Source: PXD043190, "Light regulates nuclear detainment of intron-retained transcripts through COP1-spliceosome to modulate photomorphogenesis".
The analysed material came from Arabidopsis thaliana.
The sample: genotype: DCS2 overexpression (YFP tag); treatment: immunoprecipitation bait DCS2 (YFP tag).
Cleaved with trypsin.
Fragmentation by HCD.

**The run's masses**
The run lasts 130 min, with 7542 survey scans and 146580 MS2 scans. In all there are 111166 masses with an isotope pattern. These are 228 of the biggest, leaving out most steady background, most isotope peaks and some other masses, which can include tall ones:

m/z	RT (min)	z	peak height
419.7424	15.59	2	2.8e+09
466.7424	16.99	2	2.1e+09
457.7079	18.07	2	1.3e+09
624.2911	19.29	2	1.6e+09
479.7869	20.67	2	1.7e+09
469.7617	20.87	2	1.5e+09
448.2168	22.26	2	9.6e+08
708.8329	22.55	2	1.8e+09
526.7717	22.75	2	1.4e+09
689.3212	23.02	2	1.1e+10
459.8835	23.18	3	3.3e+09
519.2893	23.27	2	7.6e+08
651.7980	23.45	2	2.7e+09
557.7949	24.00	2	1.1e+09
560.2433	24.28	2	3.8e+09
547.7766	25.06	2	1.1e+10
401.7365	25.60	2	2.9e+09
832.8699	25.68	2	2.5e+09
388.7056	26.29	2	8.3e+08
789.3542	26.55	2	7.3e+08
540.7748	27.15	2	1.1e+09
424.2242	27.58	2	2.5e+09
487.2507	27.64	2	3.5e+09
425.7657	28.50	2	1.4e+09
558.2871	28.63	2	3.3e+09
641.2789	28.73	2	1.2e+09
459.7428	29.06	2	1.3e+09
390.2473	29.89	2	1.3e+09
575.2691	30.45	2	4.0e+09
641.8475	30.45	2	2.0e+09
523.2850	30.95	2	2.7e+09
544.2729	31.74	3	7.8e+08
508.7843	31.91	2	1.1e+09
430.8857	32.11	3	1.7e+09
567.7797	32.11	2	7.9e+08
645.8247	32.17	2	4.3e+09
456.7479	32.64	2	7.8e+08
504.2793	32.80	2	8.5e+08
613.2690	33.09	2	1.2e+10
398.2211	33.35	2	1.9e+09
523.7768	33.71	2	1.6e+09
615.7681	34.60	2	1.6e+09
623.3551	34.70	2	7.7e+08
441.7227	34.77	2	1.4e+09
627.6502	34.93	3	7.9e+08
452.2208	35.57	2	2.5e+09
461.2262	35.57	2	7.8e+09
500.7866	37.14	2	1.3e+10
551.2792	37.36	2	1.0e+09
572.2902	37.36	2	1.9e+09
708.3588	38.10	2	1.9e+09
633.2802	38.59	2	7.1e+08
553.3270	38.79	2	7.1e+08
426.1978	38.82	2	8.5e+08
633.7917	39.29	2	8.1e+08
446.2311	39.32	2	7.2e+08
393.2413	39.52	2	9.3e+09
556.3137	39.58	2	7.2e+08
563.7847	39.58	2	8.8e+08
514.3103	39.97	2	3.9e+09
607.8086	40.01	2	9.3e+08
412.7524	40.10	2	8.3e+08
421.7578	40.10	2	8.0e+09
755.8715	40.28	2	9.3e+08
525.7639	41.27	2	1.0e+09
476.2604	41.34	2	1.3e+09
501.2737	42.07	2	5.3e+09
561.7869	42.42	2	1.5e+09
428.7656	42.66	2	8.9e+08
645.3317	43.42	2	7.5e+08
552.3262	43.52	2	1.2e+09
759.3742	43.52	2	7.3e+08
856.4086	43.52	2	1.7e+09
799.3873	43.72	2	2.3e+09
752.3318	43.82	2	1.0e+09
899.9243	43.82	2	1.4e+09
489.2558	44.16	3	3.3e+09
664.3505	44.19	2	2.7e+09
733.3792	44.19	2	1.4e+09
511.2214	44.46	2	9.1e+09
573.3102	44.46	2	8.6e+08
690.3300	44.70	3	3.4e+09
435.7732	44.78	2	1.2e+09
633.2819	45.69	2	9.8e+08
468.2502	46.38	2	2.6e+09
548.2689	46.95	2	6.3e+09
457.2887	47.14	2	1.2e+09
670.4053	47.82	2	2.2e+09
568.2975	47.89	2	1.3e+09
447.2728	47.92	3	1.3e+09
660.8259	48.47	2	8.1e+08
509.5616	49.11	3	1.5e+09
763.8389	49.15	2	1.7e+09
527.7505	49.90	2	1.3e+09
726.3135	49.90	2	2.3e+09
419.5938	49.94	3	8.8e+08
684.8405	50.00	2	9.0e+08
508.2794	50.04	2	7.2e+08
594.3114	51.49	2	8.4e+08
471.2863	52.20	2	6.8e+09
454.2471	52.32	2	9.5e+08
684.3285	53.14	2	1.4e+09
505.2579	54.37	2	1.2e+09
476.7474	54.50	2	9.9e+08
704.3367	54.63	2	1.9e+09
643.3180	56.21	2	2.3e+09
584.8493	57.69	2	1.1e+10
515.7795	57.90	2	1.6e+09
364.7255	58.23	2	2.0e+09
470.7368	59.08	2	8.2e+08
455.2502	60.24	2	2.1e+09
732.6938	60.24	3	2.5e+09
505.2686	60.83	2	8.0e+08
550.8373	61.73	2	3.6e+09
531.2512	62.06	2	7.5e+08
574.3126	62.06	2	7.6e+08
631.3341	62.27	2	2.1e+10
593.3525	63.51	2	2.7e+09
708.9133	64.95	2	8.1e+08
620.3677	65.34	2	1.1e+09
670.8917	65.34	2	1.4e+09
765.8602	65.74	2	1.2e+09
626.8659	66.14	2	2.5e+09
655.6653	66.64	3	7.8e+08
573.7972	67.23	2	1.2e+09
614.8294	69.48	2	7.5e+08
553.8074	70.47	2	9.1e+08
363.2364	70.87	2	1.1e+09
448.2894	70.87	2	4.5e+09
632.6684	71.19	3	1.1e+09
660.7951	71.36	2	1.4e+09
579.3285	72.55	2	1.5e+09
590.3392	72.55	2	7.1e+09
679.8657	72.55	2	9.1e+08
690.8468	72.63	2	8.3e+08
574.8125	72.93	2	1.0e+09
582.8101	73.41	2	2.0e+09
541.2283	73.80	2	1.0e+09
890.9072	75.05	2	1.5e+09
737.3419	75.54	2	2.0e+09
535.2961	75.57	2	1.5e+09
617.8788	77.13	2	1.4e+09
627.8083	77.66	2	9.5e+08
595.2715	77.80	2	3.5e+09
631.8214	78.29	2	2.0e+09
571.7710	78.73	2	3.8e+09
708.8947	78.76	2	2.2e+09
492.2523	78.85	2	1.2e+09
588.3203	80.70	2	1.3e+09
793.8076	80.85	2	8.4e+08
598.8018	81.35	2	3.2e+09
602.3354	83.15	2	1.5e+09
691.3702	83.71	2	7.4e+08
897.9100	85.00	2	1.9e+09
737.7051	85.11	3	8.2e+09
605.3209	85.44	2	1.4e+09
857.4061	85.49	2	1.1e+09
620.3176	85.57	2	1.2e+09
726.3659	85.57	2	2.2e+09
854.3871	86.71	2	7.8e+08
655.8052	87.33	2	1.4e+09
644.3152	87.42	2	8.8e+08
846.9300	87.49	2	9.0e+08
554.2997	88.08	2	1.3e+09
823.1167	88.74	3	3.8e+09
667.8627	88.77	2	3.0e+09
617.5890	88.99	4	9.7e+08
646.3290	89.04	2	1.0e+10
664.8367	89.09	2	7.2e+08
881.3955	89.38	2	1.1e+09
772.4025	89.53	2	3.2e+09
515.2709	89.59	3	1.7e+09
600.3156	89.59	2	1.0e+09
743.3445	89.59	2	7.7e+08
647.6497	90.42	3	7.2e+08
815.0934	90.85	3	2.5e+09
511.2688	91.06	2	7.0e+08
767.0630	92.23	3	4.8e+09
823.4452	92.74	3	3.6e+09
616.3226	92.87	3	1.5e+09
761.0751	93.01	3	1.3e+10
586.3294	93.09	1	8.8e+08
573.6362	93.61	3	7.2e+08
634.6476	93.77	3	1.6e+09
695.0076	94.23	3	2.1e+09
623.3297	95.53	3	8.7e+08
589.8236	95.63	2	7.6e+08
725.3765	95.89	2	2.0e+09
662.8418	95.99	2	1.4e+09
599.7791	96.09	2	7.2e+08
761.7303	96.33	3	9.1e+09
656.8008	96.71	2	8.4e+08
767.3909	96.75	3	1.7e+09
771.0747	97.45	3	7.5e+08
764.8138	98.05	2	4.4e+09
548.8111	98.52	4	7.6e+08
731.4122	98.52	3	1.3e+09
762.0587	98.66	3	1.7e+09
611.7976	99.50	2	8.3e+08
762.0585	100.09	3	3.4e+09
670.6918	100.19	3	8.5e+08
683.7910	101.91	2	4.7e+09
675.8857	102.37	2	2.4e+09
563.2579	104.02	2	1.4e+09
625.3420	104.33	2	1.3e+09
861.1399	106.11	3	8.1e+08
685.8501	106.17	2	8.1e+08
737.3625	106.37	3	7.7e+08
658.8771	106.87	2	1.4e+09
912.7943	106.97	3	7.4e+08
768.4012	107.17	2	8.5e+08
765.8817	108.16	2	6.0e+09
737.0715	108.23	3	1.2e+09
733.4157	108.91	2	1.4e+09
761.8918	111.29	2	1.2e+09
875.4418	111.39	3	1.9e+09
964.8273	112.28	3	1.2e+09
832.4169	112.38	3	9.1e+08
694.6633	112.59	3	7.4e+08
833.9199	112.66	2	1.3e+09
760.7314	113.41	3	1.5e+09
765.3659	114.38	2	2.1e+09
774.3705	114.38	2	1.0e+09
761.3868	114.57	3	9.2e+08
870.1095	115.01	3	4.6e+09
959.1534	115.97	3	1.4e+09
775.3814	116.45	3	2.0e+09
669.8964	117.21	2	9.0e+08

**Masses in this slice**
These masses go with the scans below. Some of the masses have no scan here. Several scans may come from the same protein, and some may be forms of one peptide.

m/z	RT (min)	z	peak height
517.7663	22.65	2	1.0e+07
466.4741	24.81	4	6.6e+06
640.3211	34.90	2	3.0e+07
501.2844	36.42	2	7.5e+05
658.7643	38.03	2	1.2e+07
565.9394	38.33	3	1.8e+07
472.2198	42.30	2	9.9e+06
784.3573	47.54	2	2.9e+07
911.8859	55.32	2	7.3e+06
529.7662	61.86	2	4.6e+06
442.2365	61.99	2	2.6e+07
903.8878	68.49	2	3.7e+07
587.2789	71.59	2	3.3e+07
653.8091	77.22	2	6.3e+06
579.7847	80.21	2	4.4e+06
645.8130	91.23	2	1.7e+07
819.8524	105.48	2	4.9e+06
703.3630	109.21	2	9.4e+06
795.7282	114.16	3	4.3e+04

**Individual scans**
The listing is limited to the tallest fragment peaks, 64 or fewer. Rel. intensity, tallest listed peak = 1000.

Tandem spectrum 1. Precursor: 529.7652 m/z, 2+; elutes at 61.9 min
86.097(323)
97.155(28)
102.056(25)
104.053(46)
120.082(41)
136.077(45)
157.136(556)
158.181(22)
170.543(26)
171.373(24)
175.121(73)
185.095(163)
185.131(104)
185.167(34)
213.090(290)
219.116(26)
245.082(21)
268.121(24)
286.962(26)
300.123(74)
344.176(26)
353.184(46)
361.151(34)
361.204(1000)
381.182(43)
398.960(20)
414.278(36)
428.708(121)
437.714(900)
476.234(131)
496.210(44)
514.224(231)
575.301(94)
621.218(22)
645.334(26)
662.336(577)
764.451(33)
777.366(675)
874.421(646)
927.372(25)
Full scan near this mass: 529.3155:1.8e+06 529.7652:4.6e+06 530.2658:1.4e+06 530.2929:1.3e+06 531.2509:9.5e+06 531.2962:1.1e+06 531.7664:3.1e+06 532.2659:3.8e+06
Candidate: ALPDSVDWR, near certain
Protein: Probable cysteine protease RD21B (RD21B, Q9FMH8)
Peak assignments:
  361.204 y2
  437.714 y7++
  777.366 y6
  874.421 y7
  662.336 y5
  157.136 a2
  86.097 imm. L/I
  213.090 internal-PD
  514.224 internal-PDSVD
  185.095 internal-PD-CO
  476.234 y3
  428.708 y7-H2O++
  185.131 b2
  575.301 y4
  300.123 internal-PDS
  175.121 y1
  344.176 y2-NH3

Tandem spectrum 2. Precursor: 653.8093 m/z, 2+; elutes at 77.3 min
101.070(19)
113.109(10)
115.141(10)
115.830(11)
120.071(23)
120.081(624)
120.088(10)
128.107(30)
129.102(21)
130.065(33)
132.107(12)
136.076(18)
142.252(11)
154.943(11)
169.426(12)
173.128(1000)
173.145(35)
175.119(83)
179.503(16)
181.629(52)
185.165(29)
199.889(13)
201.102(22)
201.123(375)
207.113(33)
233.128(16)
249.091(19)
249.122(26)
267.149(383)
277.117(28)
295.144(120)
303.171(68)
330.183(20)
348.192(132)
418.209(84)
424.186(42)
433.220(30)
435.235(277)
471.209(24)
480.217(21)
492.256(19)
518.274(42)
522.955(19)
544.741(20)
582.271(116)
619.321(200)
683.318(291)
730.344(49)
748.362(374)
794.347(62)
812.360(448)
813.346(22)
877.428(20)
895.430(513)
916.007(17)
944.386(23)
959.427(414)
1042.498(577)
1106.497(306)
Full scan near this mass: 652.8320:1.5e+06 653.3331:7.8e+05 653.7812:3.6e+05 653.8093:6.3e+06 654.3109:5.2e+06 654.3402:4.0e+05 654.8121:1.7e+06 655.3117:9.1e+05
Candidate: SIFFETM[Oxidation]PYR, near certain
Protein: Serine hydroxymethyltransferase 1, mitochondrial (SHM1, Q9SZJ5) (or a close relative)
Peak assignments:
  173.128 a2
  120.081 imm. F
  1042.498 y8-CH4SO
  895.430 y7-CH4SO
  812.360 y6
  959.427 y7
  267.149 internal-FF-CO
  201.123 b2
  748.362 y6-CH4SO
  1106.497 y8
  683.318 y5
  435.235 y3
  619.321 y5-CH4SO
  348.192 b3
  295.144 internal-FF
  582.271 y4
  418.209 y3-NH3
  175.119 y1
  794.347 y6-H2O
  518.274 y4-CH4SO
  424.186 internal-FFE
  277.117 internal-FE
  249.122 internal-FE-CO
  471.209 y7-H2O++
  480.217 y7++
  330.183 b3-H2O
  544.741 y8-H2O++
  249.091 internal-TM[Oxidation]
  136.076 imm. Y

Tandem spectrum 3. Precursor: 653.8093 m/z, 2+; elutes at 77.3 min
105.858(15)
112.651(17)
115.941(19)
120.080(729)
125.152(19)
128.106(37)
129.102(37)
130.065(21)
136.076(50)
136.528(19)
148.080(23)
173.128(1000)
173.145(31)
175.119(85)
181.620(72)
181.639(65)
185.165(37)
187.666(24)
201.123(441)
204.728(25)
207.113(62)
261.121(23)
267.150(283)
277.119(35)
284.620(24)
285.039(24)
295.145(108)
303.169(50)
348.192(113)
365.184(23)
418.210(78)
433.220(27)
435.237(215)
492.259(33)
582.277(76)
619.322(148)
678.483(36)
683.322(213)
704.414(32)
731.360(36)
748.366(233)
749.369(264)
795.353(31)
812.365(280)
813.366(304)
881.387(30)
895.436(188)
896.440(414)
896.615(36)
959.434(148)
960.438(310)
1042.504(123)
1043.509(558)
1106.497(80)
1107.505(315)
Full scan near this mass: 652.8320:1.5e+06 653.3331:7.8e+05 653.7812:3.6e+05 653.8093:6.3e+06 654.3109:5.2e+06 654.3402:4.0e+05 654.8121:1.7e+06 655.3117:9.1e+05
The same precursor as scan 2 and at about the same time. Shared peaks include that scan's b3, y1, y3, y4, y5, y6, y7 and y8.
Candidate: SIFFETM[Oxidation]PYR, near certain
Protein: Serine hydroxymethyltransferase 1, mitochondrial (SHM1, Q9SZJ5) (or a close relative)
Peak assignments:
  173.128 a2
  120.080 imm. F
  201.123 b2
  267.150 internal-FF-CO
  812.365 y6
  748.366 y6-CH4SO
  435.237 y3
  683.322 y5
  895.436 y7-CH4SO
  959.434 y7
  619.322 y5-CH4SO
  1042.504 y8-CH4SO
  348.192 b3
  295.145 internal-FF
  175.119 y1
  1106.497 y8
  418.210 y3-NH3
  582.277 y4
  136.076 imm. Y
  277.119 internal-FE

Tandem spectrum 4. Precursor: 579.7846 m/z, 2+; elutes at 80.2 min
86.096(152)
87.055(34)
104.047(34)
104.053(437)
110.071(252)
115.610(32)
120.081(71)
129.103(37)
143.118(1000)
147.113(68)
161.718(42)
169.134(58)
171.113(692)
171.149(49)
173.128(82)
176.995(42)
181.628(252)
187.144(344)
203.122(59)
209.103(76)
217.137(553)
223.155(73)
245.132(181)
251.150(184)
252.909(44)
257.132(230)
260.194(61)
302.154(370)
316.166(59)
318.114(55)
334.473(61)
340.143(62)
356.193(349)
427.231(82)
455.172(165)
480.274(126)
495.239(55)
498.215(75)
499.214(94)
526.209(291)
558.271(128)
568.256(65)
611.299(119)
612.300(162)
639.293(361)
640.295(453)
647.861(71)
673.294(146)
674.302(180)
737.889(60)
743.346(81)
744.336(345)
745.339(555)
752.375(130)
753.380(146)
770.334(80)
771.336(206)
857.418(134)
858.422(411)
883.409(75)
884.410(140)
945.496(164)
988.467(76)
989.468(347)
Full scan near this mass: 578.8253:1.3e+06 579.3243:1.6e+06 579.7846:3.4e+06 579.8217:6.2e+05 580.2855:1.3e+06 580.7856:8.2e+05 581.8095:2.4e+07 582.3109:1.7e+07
Candidate: AVMLADMAHIS, near certain
Protein: Serine hydroxymethyltransferase 1, mitochondrial (SHM1, Q9SZJ5) (or a close relative)
Peak assignments:
  143.118 a2
  171.113 b2
  104.053 imm. M
  302.154 b3
  356.193 y3
  744.336 y7
  110.071 imm. H
  455.172 internal-DMAH
  86.096 imm. L/I
  673.294 y6
  857.418 y8
  558.271 y5
  427.231 y4
  988.467 y9
  340.143 internal-MAH
  316.166 internal-MLA
  318.114 internal-ADM

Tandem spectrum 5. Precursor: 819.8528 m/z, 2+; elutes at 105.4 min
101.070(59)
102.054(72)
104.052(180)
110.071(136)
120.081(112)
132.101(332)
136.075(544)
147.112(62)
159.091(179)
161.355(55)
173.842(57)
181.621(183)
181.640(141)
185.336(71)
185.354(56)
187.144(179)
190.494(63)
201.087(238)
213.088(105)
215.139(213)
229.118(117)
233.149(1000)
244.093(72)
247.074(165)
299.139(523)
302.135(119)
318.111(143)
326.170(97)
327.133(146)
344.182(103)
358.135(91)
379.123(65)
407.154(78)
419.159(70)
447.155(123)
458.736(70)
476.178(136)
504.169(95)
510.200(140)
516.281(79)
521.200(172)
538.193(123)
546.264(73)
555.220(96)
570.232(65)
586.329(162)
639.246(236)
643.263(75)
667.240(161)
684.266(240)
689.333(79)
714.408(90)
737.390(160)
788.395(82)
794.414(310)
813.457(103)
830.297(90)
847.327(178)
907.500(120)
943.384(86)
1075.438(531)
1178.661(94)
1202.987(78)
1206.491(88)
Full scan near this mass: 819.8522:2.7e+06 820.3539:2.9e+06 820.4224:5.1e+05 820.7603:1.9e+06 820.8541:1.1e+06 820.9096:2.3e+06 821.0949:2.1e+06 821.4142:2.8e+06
Candidate: YYGGNEYIDMAETL, near certain
Protein: Serine hydroxymethyltransferase 1, mitochondrial (SHM1, Q9SZJ5) (or a close relative)
Peak assignments:
  233.149 y2
  136.075 imm. Y
  1075.438 b9
  299.139 a2
  132.101 y1
  684.266 b6
  201.087 internal-AE
  215.139 y2-H2O
  104.052 imm. M
  847.327 b7
  247.074 internal-DM
  667.240 b6-NH3
  327.133 b2
  318.111 internal-DMA
  538.193 b5-NH3
  447.155 internal-DMAE
  302.135 internal-AET
  229.118 internal-ID
  344.182 y3-H2O
  555.220 b5
  358.135 internal-GGNE
  830.297 b7-NH3
  1206.491 b10
  943.384 b8-NH3
  407.154 internal-NEY
  546.264 y5-H2O
  244.093 internal-NE
  102.054 imm. E

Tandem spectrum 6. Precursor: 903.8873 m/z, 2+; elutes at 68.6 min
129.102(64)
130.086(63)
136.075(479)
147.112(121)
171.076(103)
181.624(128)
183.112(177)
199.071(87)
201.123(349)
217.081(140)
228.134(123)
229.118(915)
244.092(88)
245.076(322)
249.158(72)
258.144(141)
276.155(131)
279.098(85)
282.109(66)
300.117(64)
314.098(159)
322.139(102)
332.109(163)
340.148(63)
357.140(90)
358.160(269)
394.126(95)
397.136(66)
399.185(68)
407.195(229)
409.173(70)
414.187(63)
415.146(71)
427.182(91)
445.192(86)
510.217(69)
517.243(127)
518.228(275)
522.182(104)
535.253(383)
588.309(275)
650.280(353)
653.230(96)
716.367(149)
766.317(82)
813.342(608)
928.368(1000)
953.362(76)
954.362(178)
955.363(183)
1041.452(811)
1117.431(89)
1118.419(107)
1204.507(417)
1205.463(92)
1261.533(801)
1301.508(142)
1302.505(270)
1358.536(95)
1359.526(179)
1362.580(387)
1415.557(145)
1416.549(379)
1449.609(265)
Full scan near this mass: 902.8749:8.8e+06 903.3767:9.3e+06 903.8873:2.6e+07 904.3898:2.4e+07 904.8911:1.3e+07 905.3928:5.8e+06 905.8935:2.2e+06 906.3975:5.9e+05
Candidate: LDESTGYIDYDQMEK, near certain
Protein: Serine hydroxymethyltransferase 1, mitochondrial (SHM1, Q9SZJ5)
Peak assignments:
  928.368 y7
  229.118 b2
  1041.452 y8
  1261.533 y10
  813.342 y6
  136.075 imm. Y
  1204.507 y9
  1362.580 y11
  535.253 y4
  650.280 y5
  201.123 a2
  245.076 internal-DE
  518.228 y4-NH3
  358.160 b3
  1449.609 y12
  407.195 y3
  332.109 internal-DES
  314.098 internal-DES-H2O
  258.144 y2-H2O
  217.081 internal-ES
  276.155 y2
  517.243 y4-H2O
  147.112 y1
  522.182 internal-DYDQ
  322.139 internal-TGY
  394.126 internal-DYD
  427.182 b4-H2O
  244.092 internal-DQ
  199.071 internal-ES-H2O
  445.192 b4
  279.098 internal-DY
  766.317 b7
  409.173 internal-STGY
  129.102 y1-H2O
  340.148 b3-H2O
  130.086 y1-NH3

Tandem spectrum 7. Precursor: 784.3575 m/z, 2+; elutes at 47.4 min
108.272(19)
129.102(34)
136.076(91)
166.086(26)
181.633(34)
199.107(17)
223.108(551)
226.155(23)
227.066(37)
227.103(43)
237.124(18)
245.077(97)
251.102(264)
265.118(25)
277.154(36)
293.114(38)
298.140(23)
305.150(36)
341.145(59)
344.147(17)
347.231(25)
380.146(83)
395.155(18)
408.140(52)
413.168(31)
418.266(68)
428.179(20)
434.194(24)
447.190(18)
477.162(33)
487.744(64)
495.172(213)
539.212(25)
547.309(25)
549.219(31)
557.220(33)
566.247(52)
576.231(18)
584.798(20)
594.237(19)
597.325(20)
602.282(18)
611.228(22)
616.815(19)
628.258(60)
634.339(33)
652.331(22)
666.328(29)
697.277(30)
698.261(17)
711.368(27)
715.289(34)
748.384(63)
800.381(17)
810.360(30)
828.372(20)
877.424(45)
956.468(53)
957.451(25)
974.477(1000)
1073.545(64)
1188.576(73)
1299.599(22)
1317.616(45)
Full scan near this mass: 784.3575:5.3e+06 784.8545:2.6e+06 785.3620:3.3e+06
Candidate: SYEDVPENSEASLK, near certain
Protein: Probable cysteine protease RD21B (RD21B, Q9FMH8)
Peak assignments:
  974.477 y9
  223.108 a2
  251.102 b2
  495.172 b4
  245.077 internal-ED
  136.076 imm. Y
  380.146 b3
  1188.576 y11
  418.266 y4
  487.744 y9++
  1073.545 y10
  748.384 y7
  628.258 internal-PENSEA
  341.145 internal-PEN
  956.468 y9-H2O
  408.140 internal-YED
  566.247 a5
  877.424 y8
  1317.616 y12
  227.103 internal-PE
  293.114 internal-YE
  227.066 internal-ED-H2O
  129.102 y1-H2O
  477.162 b4-H2O
  557.220 internal-PENSE
  634.339 y6
  347.231 y3
  547.309 y5
  265.118 internal-YE-CO
  957.451 y9-NH3
  1299.599 y12-H2O
  428.179 internal-PENS
  594.237 b5
  576.231 b5-H2O
  344.147 internal-EDV
  199.107 internal-PE-CO

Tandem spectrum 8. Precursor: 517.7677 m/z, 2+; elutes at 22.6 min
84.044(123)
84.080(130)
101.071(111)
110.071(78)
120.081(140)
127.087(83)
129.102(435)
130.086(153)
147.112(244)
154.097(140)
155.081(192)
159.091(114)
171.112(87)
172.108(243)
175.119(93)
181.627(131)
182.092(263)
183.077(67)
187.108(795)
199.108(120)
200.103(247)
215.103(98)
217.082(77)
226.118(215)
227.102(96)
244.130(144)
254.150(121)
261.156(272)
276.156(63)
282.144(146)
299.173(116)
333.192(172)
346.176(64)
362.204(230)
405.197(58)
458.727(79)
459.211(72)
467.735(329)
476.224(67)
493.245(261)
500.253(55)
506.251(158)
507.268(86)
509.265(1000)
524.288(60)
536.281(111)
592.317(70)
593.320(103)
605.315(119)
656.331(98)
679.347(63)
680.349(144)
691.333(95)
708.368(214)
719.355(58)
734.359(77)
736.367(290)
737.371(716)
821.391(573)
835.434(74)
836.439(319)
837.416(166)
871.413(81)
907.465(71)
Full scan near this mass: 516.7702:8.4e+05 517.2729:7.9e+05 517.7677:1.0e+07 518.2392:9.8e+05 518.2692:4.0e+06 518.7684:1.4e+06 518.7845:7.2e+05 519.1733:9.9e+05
Candidate: QAVGSVMTNK, near certain
Protein: Serine hydroxymethyltransferase 1, mitochondrial (SHM1, Q9SZJ5) (or a close relative)
Peak assignments:
  129.102 y1-H2O
  736.367 y7
  261.156 y2
  182.092 b2-H2O
  493.245 y4
  200.103 b2
  147.112 y1
  172.108 a2
  362.204 y3
  130.086 y1-NH3
  282.144 b3-NH3
  244.130 y2-NH3
  84.080 imm. K-NH3
  84.044 imm. Q-NH3
  299.173 b3
  101.071 a1
  835.434 y8
  592.317 y5
  476.224 y4-NH3
  183.077 b2-NH3
  679.347 y6
  524.288 b6-H2O

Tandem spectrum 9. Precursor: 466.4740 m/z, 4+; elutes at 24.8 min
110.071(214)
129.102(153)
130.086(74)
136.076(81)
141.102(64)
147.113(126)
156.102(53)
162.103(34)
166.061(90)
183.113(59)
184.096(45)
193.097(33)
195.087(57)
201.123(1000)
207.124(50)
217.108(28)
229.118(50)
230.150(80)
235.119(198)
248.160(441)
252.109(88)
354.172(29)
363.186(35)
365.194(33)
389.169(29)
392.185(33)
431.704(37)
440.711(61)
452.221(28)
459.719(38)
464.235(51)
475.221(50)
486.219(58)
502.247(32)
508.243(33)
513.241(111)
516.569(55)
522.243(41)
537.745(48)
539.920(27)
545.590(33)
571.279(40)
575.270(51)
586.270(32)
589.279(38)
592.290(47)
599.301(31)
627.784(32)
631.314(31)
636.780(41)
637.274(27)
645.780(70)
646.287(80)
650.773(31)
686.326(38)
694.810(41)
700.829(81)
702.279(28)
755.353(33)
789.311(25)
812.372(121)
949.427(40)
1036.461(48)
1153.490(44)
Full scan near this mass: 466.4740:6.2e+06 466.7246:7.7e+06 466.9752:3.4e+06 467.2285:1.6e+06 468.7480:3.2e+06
Candidate: DLPHGGHLSHGYQTDTK, near certain
Protein: Serine hydroxymethyltransferase 1, mitochondrial (SHM1, Q9SZJ5) (or a close relative)
Peak assignments:
  201.123 a2
  248.160 y2
  110.071 imm. H
  235.119 internal-PH
  129.102 y1-H2O
  147.113 y1
  812.372 y7
  513.241 y14+++
  252.109 internal-HGG
  136.076 imm. Y
  700.829 y13++
  230.150 y2-H2O
  130.086 y1-NH3
  486.219 internal-PHGGH
  195.087 internal-HG
  464.235 y4
  575.270 y10++
  475.221 y8++
  207.124 internal-PH-CO
  229.118 b2
  1036.461 y9
  592.290 y5
  949.427 y8
  363.186 y3
  365.194 internal-GGHL
  545.590 y15+++
  755.353 y6
  502.247 b5-H2O
  599.301 internal-PHGGHL
  389.169 internal-HGGH

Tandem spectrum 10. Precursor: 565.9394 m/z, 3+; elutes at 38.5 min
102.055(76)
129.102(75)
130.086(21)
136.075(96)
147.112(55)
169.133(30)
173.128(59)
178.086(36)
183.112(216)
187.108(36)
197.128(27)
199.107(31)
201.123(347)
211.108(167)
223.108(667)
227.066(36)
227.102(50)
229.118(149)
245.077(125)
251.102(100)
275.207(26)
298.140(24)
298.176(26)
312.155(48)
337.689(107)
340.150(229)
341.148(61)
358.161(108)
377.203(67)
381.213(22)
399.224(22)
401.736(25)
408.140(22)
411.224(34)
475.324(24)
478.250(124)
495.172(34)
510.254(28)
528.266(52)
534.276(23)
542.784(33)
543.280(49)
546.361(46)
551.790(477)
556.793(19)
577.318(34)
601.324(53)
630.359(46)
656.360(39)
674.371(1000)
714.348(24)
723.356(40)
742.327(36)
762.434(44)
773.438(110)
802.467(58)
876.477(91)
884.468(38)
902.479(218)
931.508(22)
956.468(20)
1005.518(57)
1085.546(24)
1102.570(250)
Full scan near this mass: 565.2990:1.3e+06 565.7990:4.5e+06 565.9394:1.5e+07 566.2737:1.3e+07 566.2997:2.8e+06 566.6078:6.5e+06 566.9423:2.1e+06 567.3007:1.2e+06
Against scan 7, this peptide measures about 128.10 Da heavier. Shared peaks include that scan's b2 and b4. Shifted by that mass: that scan's y3 to 475.324 (y4 here), y4 to 546.361 (y5 here), y6 to 762.434 (y7 here), y7 to 876.477 (y8 here), y8 to 1005.518 (y9 here).
Candidate: SYEDVPENSEASLKK, near certain
Protein: Probable cysteine protease RD21B (RD21B, Q9FMH8)
Peak assignments:
  223.108 a2
  551.790 y10++
  1102.570 y10
  251.102 b2
  136.075 imm. Y
  876.477 y8
  102.055 imm. E
  129.102 y1-H2O
  1005.518 y9
  147.112 y1
  601.324 y11++
  543.280 y10-NH3++
  312.155 internal-DVP
  546.361 y5
  762.434 y7
  723.356 y13++
  495.172 b4
  542.784 y10-H2O++
  275.207 y2
  1085.546 y10-NH3
  714.348 y13-H2O++
  475.324 y4
  408.140 internal-YED
  130.086 y1-NH3

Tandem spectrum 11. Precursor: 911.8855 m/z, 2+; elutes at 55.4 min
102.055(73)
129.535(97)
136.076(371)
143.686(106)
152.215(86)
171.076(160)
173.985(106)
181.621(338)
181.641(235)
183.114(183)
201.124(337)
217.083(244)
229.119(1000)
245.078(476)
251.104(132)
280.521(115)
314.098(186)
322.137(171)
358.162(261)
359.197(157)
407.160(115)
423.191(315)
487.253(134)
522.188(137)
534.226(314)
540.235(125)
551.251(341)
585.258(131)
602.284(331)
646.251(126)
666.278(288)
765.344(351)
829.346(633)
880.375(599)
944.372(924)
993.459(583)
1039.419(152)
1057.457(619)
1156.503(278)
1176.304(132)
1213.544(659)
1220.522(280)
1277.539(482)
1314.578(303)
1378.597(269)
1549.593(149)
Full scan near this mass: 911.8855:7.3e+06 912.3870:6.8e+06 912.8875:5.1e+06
Compared with scan 6, the neutral mass is about 16.00 Da heavier. The peaks in common include that scan's b2 and b3. Shifted by that mass: that scan's y3 to 423.191, y4 to 551.251, y5 to 666.278, y6 to 829.346, y7 to 944.372.
Candidate: LDESTGYIDYDQM[Oxidation]EK, near certain
Protein: Serine hydroxymethyltransferase 1, mitochondrial (SHM1, Q9SZJ5)
Peak assignments:
  229.119 b2
  944.372 y7
  1213.544 y10-CH4SO
  829.346 y6
  1057.457 y8
  880.375 y7-CH4SO
  993.459 y8-CH4SO
  1277.539 y10
  245.078 internal-DE
  136.076 imm. Y
  765.344 y6-CH4SO
  551.251 y4
  201.124 a2
  602.284 y5-CH4SO
  423.191 y3
  534.226 y4-NH3
  666.278 y5
  1220.522 y9
  1378.597 y11
  358.162 b3
  217.083 internal-ES
  359.197 y3-CH4SO
  522.188 internal-DYDQ
  487.253 y4-CH4SO
  585.258 b6-H2O
  407.160 internal-YDQ
  102.055 imm. E

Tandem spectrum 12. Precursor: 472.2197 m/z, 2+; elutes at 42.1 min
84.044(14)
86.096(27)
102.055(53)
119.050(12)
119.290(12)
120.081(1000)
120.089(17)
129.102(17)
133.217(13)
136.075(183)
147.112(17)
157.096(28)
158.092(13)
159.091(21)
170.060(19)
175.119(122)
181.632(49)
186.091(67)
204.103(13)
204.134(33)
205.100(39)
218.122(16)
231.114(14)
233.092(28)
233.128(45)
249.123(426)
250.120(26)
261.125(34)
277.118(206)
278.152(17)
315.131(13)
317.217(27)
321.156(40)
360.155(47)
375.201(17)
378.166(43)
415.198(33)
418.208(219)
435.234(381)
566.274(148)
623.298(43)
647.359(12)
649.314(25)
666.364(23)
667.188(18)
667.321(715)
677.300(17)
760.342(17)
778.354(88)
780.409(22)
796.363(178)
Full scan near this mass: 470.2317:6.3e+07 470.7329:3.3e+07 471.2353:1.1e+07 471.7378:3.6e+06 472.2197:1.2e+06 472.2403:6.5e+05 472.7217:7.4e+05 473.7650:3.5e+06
Candidate: FETMPYR, near certain
Protein: Serine hydroxymethyltransferase 1, mitochondrial (SHM1, Q9SZJ5) (or a close relative)
Peak assignments:
  120.081 imm. F
  667.321 y5
  249.123 a2
  435.234 y3
  418.208 y3-NH3
  277.118 b2
  136.075 imm. Y
  796.363 y6
  566.274 y4
  175.119 y1
  778.354 y6-H2O
  102.055 imm. E
  360.155 b3-H2O
  233.128 internal-PY-CO
  378.166 b3
  321.156 y2-NH3
  261.125 internal-PY
  649.314 y5-H2O
  84.044 imm. E-H2O
  158.092 y1-NH3

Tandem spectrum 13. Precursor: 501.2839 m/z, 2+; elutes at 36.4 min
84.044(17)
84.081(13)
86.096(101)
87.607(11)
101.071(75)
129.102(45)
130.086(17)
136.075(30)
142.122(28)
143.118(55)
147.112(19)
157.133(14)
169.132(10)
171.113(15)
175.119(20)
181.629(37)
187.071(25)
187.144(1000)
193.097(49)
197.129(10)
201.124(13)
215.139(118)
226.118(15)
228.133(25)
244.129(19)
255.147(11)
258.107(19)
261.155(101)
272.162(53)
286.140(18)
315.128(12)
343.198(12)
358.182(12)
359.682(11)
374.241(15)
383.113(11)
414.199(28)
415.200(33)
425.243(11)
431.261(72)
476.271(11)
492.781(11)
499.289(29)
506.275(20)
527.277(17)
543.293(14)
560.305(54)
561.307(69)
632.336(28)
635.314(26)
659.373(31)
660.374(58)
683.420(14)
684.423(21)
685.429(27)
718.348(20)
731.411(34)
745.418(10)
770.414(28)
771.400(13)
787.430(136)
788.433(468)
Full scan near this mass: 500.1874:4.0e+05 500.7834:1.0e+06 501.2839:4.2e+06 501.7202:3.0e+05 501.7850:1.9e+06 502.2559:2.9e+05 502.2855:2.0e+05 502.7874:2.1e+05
Candidate: TIGAVEGINK, near certain
Protein: Probable cysteine protease RD21B (RD21B, Q9FMH8)
Peak assignments:
  187.144 a2
  787.430 y8
  215.139 b2
  261.155 y2
  86.096 imm. L/I
  431.261 y4
  143.118 internal-IG-CO
  560.305 y5
  272.162 b3
  129.102 y1-H2O
  659.373 y6
  770.414 y8-NH3
  414.199 internal-EGIN
  187.071 internal-EG
  228.133 internal-IN
  147.112 y1
  244.129 y2-NH3
  286.140 internal-VEG
  84.044 imm. E-H2O
  130.086 y1-NH3
  171.113 internal-IG
  374.241 y3
  84.081 imm. K-NH3
  343.198 b4
  197.129 b2-H2O

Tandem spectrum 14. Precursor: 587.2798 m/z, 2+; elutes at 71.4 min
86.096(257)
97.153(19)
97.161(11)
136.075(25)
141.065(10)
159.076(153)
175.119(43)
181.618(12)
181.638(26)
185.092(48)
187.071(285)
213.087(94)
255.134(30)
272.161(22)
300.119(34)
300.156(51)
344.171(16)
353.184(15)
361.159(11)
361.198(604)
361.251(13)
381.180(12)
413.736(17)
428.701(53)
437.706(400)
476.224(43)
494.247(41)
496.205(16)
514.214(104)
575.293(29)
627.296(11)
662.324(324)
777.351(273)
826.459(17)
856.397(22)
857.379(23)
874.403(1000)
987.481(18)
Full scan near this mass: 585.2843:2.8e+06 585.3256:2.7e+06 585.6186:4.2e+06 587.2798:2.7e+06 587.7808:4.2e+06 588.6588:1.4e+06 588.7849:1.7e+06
Relative to scan 1, this peptide measures about 115.03 Da heavier. Shared peaks include scan 1's y1, y2, y3, y4, y5, y6, y7 and y7++. Shifted by that mass: that scan's b2 to 300.156 (b3 here).
Candidate: DALPDSVDWR, near certain
Protein: Probable cysteine protease RD21B (RD21B, Q9FMH8)
Peak assignments:
  874.403 y7
  361.198 y2
  437.706 y7++
  662.324 y5
  187.071 b2
  777.351 y6
  86.096 imm. L/I
  159.076 a2
  514.214 internal-PDSVD
  213.087 internal-PD
  428.701 y7-H2O++
  300.156 b3
  185.092 internal-PD-CO
  476.224 y3
  175.119 y1
  494.247 y8++
  300.119 internal-PDS
  575.293 y4
  857.379 y7-NH3
  856.397 y7-H2O
  272.161 a3
  987.481 y8
  344.171 y2-NH3

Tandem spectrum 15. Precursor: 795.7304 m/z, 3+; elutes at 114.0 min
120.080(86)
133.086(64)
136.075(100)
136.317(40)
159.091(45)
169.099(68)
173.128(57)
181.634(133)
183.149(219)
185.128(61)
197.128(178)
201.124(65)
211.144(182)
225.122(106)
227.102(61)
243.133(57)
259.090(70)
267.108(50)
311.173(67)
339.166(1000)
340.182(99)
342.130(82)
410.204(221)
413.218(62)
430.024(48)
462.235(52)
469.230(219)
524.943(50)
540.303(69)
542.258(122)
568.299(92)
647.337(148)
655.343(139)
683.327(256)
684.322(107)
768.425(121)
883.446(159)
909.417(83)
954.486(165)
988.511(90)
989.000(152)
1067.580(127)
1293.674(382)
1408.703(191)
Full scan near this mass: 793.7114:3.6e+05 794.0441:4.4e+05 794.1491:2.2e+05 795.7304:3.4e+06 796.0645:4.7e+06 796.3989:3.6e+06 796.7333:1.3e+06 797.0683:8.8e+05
Candidate: [Gln->pyro-Glu]-QLNAPLEEVDPEIADIIEHEK, near certain
Protein: Serine hydroxymethyltransferase 1, mitochondrial (SHM1, Q9SZJ5)
Peak assignments:
  339.166 b3
  1293.674 y11
  683.327 internal-PLEEVD
  410.204 b4
  183.149 internal-PL-CO
  469.230 y8-NH3++
  1408.703 y12
  211.144 internal-PL
  197.128 a2
  954.486 y8
  883.446 y7
  647.337 y11++
  655.343 y5
  1067.580 y9
  542.258 y4
  768.425 y6
  225.122 b2
  568.299 internal-PLEEV
  988.511 y17++
  342.130 internal-DPE
  259.090 internal-EE
  169.099 internal-AP
  311.173 a3
  413.218 y3
  185.128 internal-IA
  227.102 internal-PE
  243.133 internal-LE
  267.108 internal-EH

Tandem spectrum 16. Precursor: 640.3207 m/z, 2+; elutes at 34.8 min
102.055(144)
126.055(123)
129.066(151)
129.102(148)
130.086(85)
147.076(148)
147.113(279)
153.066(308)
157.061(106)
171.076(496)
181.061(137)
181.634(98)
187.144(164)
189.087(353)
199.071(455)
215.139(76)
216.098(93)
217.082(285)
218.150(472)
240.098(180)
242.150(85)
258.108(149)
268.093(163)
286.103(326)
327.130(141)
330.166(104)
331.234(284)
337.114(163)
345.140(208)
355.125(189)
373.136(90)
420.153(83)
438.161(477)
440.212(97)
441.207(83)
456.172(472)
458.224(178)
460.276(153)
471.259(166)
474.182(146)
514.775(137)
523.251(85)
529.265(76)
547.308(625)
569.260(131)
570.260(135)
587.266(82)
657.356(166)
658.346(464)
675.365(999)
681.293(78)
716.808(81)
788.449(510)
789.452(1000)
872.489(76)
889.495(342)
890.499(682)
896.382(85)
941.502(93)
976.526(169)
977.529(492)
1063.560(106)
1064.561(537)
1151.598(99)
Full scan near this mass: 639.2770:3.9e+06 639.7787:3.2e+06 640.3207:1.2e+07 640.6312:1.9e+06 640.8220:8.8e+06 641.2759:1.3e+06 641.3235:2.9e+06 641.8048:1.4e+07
Candidate: ESSSTIQSEIAK, near certain
Protein: Serine hydroxymethyltransferase 1, mitochondrial (SHM1, Q9SZJ5)
Peak assignments:
  675.365 y6
  547.308 y5
  788.449 y7
  218.150 y2
  658.346 y6-NH3
  199.071 b2-H2O
  189.087 a2
  889.495 y8
  286.103 b3-H2O
  217.082 b2
  331.234 y3
  147.113 y1
  345.140 internal-QSE
  458.224 internal-IQSE
  976.526 y9
  657.356 y6-H2O
  187.144 internal-TI-CO
  460.276 y4
  129.102 y1-H2O
  474.182 b5-H2O
  102.055 a1
  327.130 internal-QSE-H2O
  1063.560 y10
  330.166 internal-SEI
  216.098 internal-QS
  373.136 b4-H2O
  130.086 y1-NH3
  242.150 internal-IQ
  587.266 b6-H2O
  215.139 internal-TI

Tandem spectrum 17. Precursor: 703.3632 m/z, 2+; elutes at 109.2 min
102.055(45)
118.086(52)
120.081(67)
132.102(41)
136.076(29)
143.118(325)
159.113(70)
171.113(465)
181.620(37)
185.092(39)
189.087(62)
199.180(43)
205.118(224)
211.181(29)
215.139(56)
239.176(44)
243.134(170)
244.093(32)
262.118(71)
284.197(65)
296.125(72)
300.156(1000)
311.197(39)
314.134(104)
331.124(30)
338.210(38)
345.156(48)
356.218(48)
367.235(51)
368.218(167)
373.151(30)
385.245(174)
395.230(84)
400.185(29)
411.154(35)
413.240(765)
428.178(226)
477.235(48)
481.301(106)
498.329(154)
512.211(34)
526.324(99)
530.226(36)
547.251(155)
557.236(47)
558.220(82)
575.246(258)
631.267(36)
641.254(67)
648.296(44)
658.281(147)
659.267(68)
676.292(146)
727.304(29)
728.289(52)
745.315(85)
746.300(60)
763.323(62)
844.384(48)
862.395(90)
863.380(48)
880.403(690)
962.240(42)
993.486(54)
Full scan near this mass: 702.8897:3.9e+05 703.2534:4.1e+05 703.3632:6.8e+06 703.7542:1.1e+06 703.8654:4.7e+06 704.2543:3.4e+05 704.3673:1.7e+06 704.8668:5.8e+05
Candidate: GLELIPSENFTSV, near certain
Protein: Serine hydroxymethyltransferase 1, mitochondrial (SHM1, Q9SZJ5)
Peak assignments:
  300.156 b3
  413.240 b4
  880.403 y8
  171.113 b2
  143.118 a2
  575.246 internal-PSENF
  428.178 internal-PSEN
  205.118 y2
  385.245 a4
  243.134 internal-LE
  498.329 a5
  676.292 internal-PSENFT
  314.134 internal-PSE
  526.324 b5
  862.395 y8-H2O
  395.230 b4-H2O
  296.125 internal-PSE-H2O
  262.118 internal-NF
  120.081 imm. F
  189.087 internal-TS
  215.139 internal-LE-CO
  993.486 y9
  118.086 y1
  863.380 y8-NH3
  356.218 internal-LEL
  102.055 imm. E
  185.092 internal-PS
  338.210 internal-LEL-H2O
  244.093 internal-EN
  331.124 internal-SEN

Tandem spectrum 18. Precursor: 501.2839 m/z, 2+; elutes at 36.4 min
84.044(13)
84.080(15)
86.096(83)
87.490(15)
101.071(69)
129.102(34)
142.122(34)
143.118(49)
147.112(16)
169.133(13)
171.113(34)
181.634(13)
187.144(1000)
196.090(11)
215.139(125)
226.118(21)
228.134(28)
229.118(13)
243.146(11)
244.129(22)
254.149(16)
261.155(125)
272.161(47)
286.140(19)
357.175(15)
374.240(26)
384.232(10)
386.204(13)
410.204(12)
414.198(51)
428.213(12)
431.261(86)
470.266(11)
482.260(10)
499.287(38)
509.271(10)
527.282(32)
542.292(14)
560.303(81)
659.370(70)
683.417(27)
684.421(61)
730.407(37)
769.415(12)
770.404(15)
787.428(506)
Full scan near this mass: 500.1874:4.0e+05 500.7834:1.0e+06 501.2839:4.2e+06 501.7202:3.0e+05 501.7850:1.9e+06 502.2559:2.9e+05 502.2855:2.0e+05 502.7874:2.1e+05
Same precursor as scan 13 and at about the same time. The peaks in common include that scan's b3, y1, y2, y3, y4, y5, y6 and y8.
Candidate: TIGAVEGINK, near certain
Protein: Probable cysteine protease RD21B (RD21B, Q9FMH8)
Peak assignments:
  187.144 a2
  787.428 y8
  261.155 y2
  215.139 b2
  431.261 y4
  86.096 imm. L/I
  560.303 y5
  659.370 y6
  414.198 internal-EGIN
  143.118 internal-IG-CO
  272.161 b3
  730.407 y7
  129.102 y1-H2O
  171.113 internal-IG
  228.134 internal-IN
  374.240 y3
  244.129 y2-NH3
  286.140 internal-VEG
  147.112 y1
  254.149 b3-H2O
  357.175 internal-GAVE
  770.404 y8-NH3
  84.080 imm. K-NH3
  542.292 y5-H2O
  84.044 imm. E-H2O
  229.118 internal-VE
  769.415 y8-H2O
  243.146 y2-H2O

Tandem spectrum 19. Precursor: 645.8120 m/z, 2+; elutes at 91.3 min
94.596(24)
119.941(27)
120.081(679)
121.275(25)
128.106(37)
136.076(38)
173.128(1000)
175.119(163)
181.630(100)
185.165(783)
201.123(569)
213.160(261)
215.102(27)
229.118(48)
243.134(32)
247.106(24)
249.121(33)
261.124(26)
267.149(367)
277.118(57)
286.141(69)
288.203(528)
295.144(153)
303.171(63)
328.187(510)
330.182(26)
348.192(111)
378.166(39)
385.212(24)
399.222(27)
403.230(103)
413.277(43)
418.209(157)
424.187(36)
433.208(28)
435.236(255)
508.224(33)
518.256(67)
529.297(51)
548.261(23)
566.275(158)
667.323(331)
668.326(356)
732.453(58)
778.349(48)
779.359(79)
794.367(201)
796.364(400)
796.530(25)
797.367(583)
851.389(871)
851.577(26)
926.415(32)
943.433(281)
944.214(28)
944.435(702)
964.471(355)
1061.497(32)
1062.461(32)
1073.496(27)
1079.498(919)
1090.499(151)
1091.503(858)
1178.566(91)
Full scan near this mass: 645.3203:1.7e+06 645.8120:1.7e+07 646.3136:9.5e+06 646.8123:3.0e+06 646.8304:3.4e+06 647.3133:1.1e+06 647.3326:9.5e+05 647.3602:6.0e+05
Compared with scan 2, this peptide measures about 15.99 Da lighter. The peaks in common include that scan's b2, b3, y1 and y3. Moved by the same mass: scan 2's y4 to 566.275, y5 to 667.323, y6 to 796.364, y7 to 943.433, y8 to 1090.499.
Candidate: SIFFETMPYR, near certain
Protein: Serine hydroxymethyltransferase 1, mitochondrial (SHM1, Q9SZJ5) (or a close relative)
Peak assignments:
  173.128 a2
  120.081 imm. F
  201.123 b2
  796.364 y6
  667.323 y5
  943.433 y7
  435.236 y3
  175.119 y1
  566.275 y4
  418.209 y3-NH3
  1090.499 y8
  348.192 b3
  778.349 y6-H2O
  378.166 internal-FET
  136.076 imm. Y
  424.187 internal-FFE
  926.415 y7-NH3
  330.182 b3-H2O
  548.261 y4-H2O

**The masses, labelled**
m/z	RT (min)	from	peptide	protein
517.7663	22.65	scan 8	QAVGSVMTNK	SHM1 (or a close relative)
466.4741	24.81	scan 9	DLPHGGHLSHGYQTDTK	SHM1 (or a close relative)
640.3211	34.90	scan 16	ESSSTIQSEIAK	SHM1
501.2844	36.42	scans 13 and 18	TIGAVEGINK	RD21B
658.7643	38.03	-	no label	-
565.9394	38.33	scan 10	SYEDVPENSEASLKK	RD21B
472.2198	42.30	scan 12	FETMPYR	SHM1 (or a close relative)
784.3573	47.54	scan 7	SYEDVPENSEASLK	RD21B
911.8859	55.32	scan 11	LDESTGYIDYDQM[Oxidation]EK	SHM1
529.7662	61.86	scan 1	ALPDSVDWR	RD21B
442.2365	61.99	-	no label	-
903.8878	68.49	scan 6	LDESTGYIDYDQMEK	SHM1
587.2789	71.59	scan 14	DALPDSVDWR	RD21B
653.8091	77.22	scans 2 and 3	SIFFETM[Oxidation]PYR	SHM1 (or a close relative)
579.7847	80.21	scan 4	AVMLADMAHIS	SHM1 (or a close relative)
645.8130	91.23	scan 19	SIFFETMPYR	SHM1 (or a close relative)
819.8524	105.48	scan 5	YYGGNEYIDMAETL	SHM1 (or a close relative)
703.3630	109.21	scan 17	GLELIPSENFTSV	SHM1
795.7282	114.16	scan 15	[Gln->pyro-Glu]-QLNAPLEEVDPEIADIIEHEK	SHM1

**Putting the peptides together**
- Scans 1, 7, 10, 13, 14 and 18: 5 peptides of Probable cysteine protease RD21B (RD21B, Q9FMH8). These scans cover residues 136-145, 167-176 and 248-262 of its 463 residues.
- Scans 2, 3, 4, 5, 6, 8, 9, 11, 12, 15, 16, 17 and 19: 10 peptides of Serine hydroxymethyltransferase 1, mitochondrial (SHM1, Q9SZJ5). These scans cover residues 50-70, 76-88, 92-101, 111-124, 171-187, 193-217, 252-262 and 480-491 of its 517 residues. 6 of the peptides could also come from a close relative.